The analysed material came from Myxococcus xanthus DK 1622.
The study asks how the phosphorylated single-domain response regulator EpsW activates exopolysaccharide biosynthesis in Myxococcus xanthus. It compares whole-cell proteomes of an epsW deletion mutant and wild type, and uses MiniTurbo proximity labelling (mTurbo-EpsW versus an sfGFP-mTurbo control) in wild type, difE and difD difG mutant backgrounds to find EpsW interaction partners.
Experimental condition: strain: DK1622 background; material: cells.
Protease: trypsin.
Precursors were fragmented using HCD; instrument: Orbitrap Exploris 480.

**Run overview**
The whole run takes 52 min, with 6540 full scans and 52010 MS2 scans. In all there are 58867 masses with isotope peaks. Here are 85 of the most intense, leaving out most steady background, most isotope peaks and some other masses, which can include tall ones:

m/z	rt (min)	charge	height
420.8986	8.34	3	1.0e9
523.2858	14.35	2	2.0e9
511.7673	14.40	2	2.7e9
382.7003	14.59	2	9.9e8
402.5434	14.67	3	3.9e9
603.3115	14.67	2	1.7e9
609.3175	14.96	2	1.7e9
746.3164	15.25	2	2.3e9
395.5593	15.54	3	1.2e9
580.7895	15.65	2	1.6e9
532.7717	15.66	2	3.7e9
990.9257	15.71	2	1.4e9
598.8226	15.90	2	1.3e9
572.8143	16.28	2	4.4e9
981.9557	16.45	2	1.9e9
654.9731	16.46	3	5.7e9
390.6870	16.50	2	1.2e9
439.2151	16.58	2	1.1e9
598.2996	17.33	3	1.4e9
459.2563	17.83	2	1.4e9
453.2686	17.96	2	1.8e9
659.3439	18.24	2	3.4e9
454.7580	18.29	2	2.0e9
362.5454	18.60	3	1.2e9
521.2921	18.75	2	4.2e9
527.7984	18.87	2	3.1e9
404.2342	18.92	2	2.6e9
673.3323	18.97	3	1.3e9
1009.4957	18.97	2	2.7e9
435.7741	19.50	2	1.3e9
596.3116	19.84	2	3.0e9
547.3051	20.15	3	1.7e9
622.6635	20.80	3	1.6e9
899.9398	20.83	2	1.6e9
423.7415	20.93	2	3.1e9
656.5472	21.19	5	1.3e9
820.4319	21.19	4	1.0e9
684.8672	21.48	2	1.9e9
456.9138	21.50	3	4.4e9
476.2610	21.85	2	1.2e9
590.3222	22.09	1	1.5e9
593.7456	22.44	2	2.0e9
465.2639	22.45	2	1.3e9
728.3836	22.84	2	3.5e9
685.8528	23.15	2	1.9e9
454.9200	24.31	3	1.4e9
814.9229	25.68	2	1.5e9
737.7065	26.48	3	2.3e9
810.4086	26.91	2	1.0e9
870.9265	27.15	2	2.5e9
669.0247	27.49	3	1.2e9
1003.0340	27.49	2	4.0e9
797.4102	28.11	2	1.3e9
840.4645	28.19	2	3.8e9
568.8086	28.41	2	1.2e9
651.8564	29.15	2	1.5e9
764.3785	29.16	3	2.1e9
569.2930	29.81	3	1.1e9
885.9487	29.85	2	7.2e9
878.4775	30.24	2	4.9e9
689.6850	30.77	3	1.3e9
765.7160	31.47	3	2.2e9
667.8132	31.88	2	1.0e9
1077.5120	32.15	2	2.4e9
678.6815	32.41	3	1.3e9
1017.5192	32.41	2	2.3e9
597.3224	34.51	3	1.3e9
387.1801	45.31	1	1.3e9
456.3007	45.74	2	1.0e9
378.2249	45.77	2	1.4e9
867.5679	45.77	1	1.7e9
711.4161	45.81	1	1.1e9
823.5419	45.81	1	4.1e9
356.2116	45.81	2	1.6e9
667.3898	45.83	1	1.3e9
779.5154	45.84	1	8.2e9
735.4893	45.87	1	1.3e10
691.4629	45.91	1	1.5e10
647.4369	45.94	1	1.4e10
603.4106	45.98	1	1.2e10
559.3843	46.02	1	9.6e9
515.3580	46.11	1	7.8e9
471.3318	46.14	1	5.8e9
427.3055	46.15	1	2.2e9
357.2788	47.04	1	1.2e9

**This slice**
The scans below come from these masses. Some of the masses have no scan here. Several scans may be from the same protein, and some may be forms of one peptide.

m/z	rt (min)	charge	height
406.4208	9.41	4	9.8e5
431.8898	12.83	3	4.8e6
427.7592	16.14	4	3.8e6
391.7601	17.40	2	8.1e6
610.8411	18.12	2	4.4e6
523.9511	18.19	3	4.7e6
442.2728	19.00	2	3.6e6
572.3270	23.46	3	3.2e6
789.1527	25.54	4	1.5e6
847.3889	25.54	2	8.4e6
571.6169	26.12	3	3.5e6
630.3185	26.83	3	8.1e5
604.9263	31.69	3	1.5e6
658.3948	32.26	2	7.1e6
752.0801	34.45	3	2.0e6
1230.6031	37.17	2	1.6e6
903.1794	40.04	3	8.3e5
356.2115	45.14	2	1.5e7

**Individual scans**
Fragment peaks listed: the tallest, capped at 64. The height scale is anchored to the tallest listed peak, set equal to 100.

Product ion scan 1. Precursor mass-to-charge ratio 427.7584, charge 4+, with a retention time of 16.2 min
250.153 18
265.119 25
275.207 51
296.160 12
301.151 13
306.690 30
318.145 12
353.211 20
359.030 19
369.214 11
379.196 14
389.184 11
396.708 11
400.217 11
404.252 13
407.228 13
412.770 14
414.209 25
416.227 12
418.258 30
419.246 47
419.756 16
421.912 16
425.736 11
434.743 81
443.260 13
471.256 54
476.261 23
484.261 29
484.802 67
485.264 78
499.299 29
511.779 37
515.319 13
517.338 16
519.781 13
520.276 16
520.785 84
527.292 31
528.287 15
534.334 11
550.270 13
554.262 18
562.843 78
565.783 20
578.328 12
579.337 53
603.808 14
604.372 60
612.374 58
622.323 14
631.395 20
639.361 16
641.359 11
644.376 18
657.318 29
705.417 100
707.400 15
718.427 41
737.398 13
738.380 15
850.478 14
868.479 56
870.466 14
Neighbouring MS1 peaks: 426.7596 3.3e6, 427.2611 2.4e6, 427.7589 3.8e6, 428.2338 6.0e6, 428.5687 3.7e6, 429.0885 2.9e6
Labelled peaks:
y2 +KK: 275.21
y7 2+: 412.77
y9 2+ +SG: 484.80
y10 2+ +V: 534.33
y11 2+ +G: 562.84
b3 +GKD: 301.15
b4 +V: 400.22
b5 +A: 471.26
b7 +IG: 641.36
y7-NH3 2+: 404.25
a5: 443.26
Ranking:
* GKDVAIGVSGHSVIIKK (very high, 99%)

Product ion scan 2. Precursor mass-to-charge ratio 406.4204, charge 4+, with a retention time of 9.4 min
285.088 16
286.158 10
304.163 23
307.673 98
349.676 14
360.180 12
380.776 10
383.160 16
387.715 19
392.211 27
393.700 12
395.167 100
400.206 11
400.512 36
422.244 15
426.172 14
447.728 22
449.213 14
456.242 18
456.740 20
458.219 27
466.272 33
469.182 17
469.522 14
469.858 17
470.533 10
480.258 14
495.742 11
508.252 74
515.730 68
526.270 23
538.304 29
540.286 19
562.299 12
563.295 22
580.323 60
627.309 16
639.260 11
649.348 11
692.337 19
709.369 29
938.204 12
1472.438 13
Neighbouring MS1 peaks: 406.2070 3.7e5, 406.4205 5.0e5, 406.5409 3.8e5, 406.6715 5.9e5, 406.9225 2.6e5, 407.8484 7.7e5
Labelled peaks: no assignments
Ranking: unidentified

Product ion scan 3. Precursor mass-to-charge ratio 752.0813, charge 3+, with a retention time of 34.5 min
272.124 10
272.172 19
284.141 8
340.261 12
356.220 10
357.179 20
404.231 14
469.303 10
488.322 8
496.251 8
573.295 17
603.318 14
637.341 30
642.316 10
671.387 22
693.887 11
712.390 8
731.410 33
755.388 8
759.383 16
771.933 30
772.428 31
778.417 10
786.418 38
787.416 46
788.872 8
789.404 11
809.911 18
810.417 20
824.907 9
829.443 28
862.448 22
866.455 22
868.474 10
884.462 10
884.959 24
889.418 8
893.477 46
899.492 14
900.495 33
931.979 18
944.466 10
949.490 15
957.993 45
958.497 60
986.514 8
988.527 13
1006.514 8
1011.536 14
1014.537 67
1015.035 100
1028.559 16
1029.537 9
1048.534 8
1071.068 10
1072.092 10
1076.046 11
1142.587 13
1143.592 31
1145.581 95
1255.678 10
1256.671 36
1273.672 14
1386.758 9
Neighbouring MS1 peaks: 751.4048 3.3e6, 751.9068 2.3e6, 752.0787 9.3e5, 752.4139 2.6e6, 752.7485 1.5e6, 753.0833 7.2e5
Labelled peaks: no assignments
Ranking: not identified

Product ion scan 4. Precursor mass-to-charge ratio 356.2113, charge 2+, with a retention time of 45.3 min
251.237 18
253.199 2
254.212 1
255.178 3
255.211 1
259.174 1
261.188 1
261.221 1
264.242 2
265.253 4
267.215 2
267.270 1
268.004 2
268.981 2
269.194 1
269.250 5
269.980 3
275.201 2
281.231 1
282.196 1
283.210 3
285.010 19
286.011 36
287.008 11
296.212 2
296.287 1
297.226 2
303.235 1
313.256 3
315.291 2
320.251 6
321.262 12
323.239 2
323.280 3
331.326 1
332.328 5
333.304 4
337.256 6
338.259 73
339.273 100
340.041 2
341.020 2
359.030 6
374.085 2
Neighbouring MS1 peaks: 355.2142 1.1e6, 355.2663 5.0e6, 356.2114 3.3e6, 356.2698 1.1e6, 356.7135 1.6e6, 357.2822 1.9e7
Labelled peaks: no assignments
Ranking: none found

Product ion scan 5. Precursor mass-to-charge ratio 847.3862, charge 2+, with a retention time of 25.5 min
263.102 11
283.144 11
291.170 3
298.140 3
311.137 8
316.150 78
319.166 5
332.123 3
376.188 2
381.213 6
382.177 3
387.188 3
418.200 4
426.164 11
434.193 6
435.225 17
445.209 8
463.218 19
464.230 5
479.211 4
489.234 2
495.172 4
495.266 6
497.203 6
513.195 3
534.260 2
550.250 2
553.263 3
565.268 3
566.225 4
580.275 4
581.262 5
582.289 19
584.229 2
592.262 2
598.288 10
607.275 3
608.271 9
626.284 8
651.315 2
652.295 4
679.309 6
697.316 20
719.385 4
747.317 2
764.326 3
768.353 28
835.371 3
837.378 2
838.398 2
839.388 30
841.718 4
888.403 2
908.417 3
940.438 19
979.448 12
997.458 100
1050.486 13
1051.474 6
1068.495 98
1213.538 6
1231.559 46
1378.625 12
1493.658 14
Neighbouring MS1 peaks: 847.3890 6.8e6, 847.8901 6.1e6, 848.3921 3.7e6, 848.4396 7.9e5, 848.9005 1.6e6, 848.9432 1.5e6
Labelled peaks:
y3 +FSK: 381.21
y5 +SN: 582.29
y7 +AD: 768.35
y8 +A: 839.39
y9 +T: 940.44
y11 +AG: 1068.50
y12 +Y: 1231.56
y13 +F: 1378.63
y14 +D: 1493.66
b3 +SLD: 316.15
b4 +F: 463.22
b5 +Y: 626.28
b6 +A: 697.32
b10: 997.46
y11-H2O: 1050.49
y11-NH3: 1051.47
y12-H2O: 1213.54
y12-H2O 2+: 607.28
b3-H2O: 298.14
b4-H2O: 445.21
b5-H2O: 608.27
b6-H2O: 679.31
b8-H2O: 837.38
b9-H2O: 908.42
b10-H2O: 979.45
a4: 435.23
a5: 598.29
internal DF: 263.10
internal FY-CO: 283.14
internal FY: 311.14
internal LDF: 376.19
internal FYA: 382.18
internal DFY: 426.16
internal DFYA: 497.20
Ranking:
* SLDFYAGTAADSNFSK (very high, 99%)

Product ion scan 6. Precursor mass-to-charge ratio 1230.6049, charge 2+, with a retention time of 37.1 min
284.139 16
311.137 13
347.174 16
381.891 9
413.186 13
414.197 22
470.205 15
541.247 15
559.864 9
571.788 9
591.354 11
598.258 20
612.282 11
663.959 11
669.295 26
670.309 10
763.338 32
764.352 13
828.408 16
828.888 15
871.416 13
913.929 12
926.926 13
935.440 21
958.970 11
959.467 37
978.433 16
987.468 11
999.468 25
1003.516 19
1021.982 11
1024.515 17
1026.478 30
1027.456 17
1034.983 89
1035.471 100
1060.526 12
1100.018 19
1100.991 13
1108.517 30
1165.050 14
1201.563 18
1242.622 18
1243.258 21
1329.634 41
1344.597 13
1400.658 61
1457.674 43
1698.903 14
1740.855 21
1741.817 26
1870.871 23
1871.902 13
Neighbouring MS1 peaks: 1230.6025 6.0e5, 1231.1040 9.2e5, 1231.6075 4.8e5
Labelled peaks: no assignments
Ranking: none found

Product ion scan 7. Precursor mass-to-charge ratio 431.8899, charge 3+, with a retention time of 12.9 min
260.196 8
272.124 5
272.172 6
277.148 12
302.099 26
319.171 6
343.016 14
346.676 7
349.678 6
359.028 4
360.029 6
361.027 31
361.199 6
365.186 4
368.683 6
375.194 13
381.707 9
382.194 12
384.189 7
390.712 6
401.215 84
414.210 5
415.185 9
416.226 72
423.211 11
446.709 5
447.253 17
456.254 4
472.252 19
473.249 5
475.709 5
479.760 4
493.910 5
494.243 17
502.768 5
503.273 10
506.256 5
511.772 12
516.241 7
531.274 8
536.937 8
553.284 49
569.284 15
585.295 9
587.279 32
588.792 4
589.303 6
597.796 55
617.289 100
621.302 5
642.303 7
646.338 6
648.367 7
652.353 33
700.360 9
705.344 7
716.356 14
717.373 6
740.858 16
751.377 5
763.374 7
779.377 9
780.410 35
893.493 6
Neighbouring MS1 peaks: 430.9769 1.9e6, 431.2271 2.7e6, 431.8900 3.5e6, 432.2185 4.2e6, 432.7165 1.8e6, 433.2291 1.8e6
Labelled peaks:
y3 +SGR: 319.17
y4 +P: 416.23
y5 +H: 553.28
y5 2+: 277.15
y6 +V: 652.35
y7 +Q: 780.41
y7 2+: 390.71
y8 +I: 893.49
y8 2+: 447.25
y9 2+ +E: 511.77
y10 2+ +D: 569.28
y11 2+ +G: 597.80
b3 +VGD: 272.12
b6 +EIQ: 642.30
y7-H2O 2+: 381.71
y7-NH3 2+: 382.19
y9-H2O 2+: 502.77
y11-H2O 2+: 588.79
internal GDE: 302.10
internal GDEI: 415.19
Ranking:
* VGDEIQVHPSGR (very high, 99%)
Another precursor seems to contribute: YLDAPER (2+), giving y3 401.22, y4 472.25, y5 587.28, y6 700.36

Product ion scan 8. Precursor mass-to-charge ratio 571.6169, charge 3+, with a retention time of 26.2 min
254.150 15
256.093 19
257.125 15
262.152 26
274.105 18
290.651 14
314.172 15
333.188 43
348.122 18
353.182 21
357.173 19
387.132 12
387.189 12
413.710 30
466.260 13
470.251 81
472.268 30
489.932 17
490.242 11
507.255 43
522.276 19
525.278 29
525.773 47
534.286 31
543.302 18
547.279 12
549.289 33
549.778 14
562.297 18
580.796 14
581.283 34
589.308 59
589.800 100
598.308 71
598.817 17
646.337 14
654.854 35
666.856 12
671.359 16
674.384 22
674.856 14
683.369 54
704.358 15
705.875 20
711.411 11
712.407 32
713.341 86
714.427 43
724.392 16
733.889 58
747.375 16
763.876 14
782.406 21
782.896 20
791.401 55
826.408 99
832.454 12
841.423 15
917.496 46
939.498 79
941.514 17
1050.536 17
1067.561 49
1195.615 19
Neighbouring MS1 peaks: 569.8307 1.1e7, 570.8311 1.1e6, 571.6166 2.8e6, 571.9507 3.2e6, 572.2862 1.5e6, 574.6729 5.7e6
Labelled peaks:
y2 +SR: 262.15
y3 +A: 333.19
y4 +H: 470.25
y5 +Q: 598.31
y6 +D: 713.34
y6 2+: 357.17
y7 +L: 826.41
y7 2+: 413.71
y8 +L: 939.50
y9 +Q: 1067.56
y9 2+: 534.29
y10 +Q: 1195.62
y11 2+ +L: 654.85
y12 2+ +G: 683.37
y13 2+ +T: 733.89
y14 2+ +D: 791.40
b3 +MDT: 348.12
y5-NH3: 581.28
y5-H2O 2+: 290.65
y9-NH3: 1050.54
y9-H2O 2+: 525.28
y9-NH3 2+: 525.77
y10-H2O 2+: 589.31
y10-NH3 2+: 589.80
y11-NH3 2+: 646.34
y12-NH3 2+: 674.86
y14-H2O 2+: 782.41
y14-NH3 2+: 782.90
b4-H2O: 387.13
internal DTG-H2O: 256.09
internal QQ: 257.13
internal DTG: 274.11
internal DTGL: 387.19
Ranking:
* MDTGLQQLLDQHASR (very high, 99%)

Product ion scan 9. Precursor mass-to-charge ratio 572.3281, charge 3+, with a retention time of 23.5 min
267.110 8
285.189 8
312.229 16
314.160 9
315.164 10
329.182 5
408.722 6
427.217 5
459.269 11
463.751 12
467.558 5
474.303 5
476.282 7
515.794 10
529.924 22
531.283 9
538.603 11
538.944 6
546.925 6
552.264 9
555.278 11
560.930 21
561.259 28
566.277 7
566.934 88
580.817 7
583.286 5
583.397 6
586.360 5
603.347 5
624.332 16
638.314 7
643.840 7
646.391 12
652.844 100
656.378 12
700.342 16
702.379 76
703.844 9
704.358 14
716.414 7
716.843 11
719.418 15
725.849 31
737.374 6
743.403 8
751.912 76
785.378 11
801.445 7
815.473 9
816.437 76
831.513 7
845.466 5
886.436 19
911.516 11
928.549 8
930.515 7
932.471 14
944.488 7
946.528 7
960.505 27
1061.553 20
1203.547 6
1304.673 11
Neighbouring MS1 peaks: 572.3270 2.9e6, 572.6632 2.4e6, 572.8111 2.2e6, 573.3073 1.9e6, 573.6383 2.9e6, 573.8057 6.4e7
Labelled peaks:
y6: 646.39
y9 +DGK: 946.53
y10 +D: 1061.55
y10 2+: 531.28
y11 2+ +V: 580.82
y12 2+ +S: 624.33
y13 +G: 1304.67
y13 2+: 652.84
y14 2+ +V: 702.38
y15 2+ +V: 751.91
y16 2+ +V: 801.45
b3 +LVV: 312.23
y13-H2O 2+: 643.84
y15-NH3 2+: 743.40
Ranking:
* LVVVGSVDDGKSTLIGR (very high, 99%)

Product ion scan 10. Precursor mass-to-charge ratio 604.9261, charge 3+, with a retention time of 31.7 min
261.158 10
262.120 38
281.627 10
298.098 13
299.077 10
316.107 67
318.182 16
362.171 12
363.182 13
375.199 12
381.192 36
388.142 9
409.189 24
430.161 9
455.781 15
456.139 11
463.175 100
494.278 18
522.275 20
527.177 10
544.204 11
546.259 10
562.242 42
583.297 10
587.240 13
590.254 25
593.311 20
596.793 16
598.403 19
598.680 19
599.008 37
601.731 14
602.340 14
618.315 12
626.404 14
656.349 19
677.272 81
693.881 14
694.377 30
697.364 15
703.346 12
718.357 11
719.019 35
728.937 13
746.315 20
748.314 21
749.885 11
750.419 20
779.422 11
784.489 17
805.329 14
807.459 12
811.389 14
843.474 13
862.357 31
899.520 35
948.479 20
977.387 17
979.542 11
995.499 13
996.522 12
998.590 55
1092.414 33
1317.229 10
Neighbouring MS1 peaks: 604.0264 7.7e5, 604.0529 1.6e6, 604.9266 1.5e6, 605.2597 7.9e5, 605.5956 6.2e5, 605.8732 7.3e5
Labelled peaks: no assignments
Ranking: unidentified

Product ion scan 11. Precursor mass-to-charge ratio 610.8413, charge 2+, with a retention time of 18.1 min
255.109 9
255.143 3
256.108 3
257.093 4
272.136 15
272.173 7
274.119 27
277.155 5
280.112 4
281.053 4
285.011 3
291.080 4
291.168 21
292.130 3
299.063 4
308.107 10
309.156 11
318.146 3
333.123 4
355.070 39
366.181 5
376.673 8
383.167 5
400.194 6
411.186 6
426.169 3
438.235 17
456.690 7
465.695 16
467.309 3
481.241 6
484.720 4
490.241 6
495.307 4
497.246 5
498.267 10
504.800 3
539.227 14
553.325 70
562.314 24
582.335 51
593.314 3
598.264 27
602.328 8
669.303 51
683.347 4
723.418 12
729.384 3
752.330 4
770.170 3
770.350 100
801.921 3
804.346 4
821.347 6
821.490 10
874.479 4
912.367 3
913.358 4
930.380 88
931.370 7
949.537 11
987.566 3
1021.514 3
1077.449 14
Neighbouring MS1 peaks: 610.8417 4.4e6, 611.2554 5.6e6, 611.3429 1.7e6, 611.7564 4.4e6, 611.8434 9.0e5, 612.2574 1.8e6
Labelled peaks: no assignments
Ranking: no reliable match

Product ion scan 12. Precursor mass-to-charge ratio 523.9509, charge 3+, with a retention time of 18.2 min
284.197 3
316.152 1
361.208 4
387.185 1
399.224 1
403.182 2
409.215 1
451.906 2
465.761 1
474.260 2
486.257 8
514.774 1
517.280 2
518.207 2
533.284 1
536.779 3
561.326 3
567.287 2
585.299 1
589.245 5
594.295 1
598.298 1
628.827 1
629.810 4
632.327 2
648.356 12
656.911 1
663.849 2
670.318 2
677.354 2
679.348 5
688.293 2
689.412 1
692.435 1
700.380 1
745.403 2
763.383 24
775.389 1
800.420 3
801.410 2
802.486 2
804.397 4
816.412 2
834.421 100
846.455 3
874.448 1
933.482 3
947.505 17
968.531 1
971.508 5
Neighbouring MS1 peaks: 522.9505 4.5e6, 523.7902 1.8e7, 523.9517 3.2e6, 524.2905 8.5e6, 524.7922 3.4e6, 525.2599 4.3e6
Labelled peaks:
y4: 567.29
y6 2+ +HI: 409.22
y7 +G: 874.45
y8 +P: 971.51
y8 2+: 486.26
y9 2+ +T: 536.78
y10 2+ +D: 594.30
y11 2+ +A: 629.81
y12 2+ +V: 679.35
y6-NH3: 800.42
y10-H2O 2+: 585.30
Ranking:
* VIVADTPGHIQYTR (high, 90%)

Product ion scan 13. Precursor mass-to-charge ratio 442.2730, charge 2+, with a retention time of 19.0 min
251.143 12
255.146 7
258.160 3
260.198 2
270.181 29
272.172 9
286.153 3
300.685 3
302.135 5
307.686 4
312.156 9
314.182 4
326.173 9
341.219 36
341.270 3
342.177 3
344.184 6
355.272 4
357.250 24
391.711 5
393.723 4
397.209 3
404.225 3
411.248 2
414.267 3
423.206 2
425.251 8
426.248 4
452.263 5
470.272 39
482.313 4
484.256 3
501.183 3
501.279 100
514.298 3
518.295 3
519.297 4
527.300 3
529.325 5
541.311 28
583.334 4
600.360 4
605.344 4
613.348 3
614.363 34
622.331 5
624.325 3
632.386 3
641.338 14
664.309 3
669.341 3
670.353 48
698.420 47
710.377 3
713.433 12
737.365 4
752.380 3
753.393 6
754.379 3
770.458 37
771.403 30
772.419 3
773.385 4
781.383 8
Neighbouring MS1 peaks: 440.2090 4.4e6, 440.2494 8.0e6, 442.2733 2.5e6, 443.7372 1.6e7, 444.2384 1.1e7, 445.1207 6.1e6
Labelled peaks:
y3 +QTR: 404.23
y4 +P: 501.28
y4 2+: 251.14
y5 +L: 614.36
y5 2+: 307.69
y6 +V: 713.43
y7 +G: 770.46
b3 +LGV: 270.18
y2-H2O: 258.16
y4-NH3: 484.26
Ranking:
* LGVLPQTR (moderate, 75%)
* something unlisted (very low, 25%)

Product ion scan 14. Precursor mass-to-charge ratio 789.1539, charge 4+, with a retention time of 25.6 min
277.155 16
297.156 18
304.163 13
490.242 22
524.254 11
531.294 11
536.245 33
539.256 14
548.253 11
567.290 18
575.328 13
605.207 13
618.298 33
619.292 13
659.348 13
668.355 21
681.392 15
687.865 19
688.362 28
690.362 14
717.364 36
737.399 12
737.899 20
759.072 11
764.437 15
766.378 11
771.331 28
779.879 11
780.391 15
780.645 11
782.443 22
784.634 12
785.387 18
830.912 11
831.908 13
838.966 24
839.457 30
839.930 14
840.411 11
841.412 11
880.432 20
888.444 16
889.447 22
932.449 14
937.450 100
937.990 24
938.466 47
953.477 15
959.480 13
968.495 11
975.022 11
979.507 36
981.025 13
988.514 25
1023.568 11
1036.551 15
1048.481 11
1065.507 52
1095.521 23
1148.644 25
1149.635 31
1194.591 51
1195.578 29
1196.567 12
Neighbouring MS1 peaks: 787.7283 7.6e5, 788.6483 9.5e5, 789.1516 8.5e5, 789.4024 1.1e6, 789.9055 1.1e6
Labelled peaks:
y4: 490.24
y5 +Q: 618.30
y6 +V: 717.36
y7 +Y: 880.43
y8 +G: 937.45
y9 +Q: 1065.51
b4: 536.25
b8: 932.45
b9 +Y: 1095.52
b9 2+: 548.25
b10 +V: 1194.59
b15 2+: 831.91
b16 2+ +I: 888.44
b17 2+ +V: 937.99
b18 2+ +T: 988.51
b18 3+: 659.35
y9-NH3: 1048.48
y9-H2O 2+: 524.25
y13-H2O 2+: 737.40
y13-NH3 2+: 737.90
b9-H2O 2+: 539.26
b18-H2O 2+: 979.51
b19-NH3 2+: 1036.55
Ranking:
* YRTDPPTTYVPAKGDIVTIQGYVQNNSR (very high, 99%)

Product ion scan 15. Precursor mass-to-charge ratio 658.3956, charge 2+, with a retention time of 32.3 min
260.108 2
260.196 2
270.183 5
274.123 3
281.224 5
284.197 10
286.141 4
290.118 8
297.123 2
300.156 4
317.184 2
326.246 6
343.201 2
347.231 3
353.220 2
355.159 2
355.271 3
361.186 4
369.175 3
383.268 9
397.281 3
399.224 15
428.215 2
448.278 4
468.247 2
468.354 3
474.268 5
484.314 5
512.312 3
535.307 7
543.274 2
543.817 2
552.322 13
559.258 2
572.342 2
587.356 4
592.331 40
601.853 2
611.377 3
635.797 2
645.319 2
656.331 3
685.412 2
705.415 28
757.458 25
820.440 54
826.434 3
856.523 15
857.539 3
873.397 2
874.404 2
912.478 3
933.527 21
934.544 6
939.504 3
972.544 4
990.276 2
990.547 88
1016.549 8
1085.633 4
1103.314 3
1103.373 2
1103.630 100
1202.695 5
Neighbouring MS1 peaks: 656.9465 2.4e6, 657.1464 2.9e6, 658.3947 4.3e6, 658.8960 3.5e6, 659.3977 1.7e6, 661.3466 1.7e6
Labelled peaks:
y2 +IK: 260.20
y3 +S: 347.23
y4 +T: 448.28
y5 +S: 535.31
y6 +G: 592.33
y7 +I: 705.42
y8 +D: 820.44
y9 +L: 933.53
y10 +G: 990.55
y11 +L: 1103.63
y11 2+: 552.32
y12 +V: 1202.70
y12 2+: 601.85
b3 +LVL: 326.25
b4 +G: 383.27
b6 +LD: 611.38
y10-H2O: 972.54
y11-H2O: 1085.63
a4: 355.27
internal VLG: 270.18
internal LGL: 284.20
internal GLD: 286.14
internal LGLD: 399.22
Ranking:
* LVLGLDIGSTSIK (very high, 99%)

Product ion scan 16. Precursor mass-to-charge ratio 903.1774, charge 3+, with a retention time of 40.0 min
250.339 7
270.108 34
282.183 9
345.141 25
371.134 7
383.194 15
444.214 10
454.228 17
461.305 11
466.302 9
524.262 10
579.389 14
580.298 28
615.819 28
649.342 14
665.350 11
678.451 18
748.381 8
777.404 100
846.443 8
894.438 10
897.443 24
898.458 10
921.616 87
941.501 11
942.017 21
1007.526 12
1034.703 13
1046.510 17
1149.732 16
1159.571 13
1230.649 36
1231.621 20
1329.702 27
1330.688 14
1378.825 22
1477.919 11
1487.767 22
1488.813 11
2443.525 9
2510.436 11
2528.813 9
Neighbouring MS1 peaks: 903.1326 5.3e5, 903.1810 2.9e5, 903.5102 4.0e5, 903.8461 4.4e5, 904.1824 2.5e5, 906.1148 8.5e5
Labelled peaks:
y9: 921.62
y9 2+: 461.31
y10 +I: 1034.70
y11 +D: 1149.73
y13 +TQ: 1378.83
y14 +V: 1477.92
b6: 649.34
b7 +Q: 777.40
b10 +PGD: 1046.51
b11 +L: 1159.57
b11 2+: 580.30
b12 2+ +A: 615.82
b13 +V: 1329.70
b13 2+: 665.35
internal PGD: 270.11
internal PLA: 282.18
internal TQD: 345.14
internal PGDL: 383.19
internal VTQD: 444.21
internal QDIP: 454.23
internal PLAAL: 466.30
internal PLAALL: 579.39
Ranking:
* HIAQQAQPGDLAVTQDIPLAALLVPK (high, 90%)

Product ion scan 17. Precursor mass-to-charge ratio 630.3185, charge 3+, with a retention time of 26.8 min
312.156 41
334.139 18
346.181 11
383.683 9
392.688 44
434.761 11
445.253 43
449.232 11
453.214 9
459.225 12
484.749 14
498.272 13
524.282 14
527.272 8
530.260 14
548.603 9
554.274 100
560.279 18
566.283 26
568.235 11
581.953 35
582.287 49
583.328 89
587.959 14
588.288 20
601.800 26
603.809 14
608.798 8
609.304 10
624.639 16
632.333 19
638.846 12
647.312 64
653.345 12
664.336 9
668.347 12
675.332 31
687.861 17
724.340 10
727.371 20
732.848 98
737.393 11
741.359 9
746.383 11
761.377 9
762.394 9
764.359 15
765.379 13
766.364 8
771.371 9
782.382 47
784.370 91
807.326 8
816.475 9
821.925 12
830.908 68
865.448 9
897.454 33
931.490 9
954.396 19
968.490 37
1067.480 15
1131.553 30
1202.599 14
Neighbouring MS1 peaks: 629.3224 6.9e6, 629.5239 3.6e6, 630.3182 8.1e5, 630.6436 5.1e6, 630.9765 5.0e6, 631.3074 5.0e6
Labelled peaks: no assignments
Ranking: unknown

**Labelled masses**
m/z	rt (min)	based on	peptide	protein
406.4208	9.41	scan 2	not assigned	-
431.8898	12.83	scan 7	VGDEIQVHPSGR	cysN
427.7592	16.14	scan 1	GKDVAIGVSGHSVIIKK	pilM
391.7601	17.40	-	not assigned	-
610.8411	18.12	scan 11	not assigned	-
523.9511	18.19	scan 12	VIVADTPGHIQYTR	cysN
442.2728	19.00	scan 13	LGVLPQTR (uncertain)	cysN, if the peptide is right
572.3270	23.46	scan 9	LVVVGSVDDGKSTLIGR	cysN
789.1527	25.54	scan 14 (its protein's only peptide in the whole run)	YRTDPPTTYVPAKGDIVTIQGYVQNNSR	Uncharacterized protein (Q1D959) (rests on one peptide)
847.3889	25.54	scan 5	SLDFYAGTAADSNFSK	pilM
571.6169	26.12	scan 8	MDTGLQQLLDQHASR	cysN
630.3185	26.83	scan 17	not assigned	-
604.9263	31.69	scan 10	not assigned	-
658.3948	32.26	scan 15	LVLGLDIGSTSIK	pilM
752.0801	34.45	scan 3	not assigned	-
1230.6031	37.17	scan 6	not assigned	-
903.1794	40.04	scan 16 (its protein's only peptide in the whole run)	HIAQQAQPGDLAVTQDIPLAALLVPK	MXAN_5526 (rests on one peptide)
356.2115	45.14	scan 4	not assigned	-

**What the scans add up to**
- Scans 1, 5 and 15: 3 peptides of Type IV pilus biogenesis protein PilM (pilM, Q1D0B0). These scans cover residues 41-53, 109-125 and 311-326 of its 395 residues.
- Scans 7, 8, 9 and 12: 4 peptides of sulfate adenylyltransferase (cysN, Q1D9W7). These scans cover residues 1-15, 20-36, 119-132 and 283-294 of its 570 residues. Scan 13 may belong here too.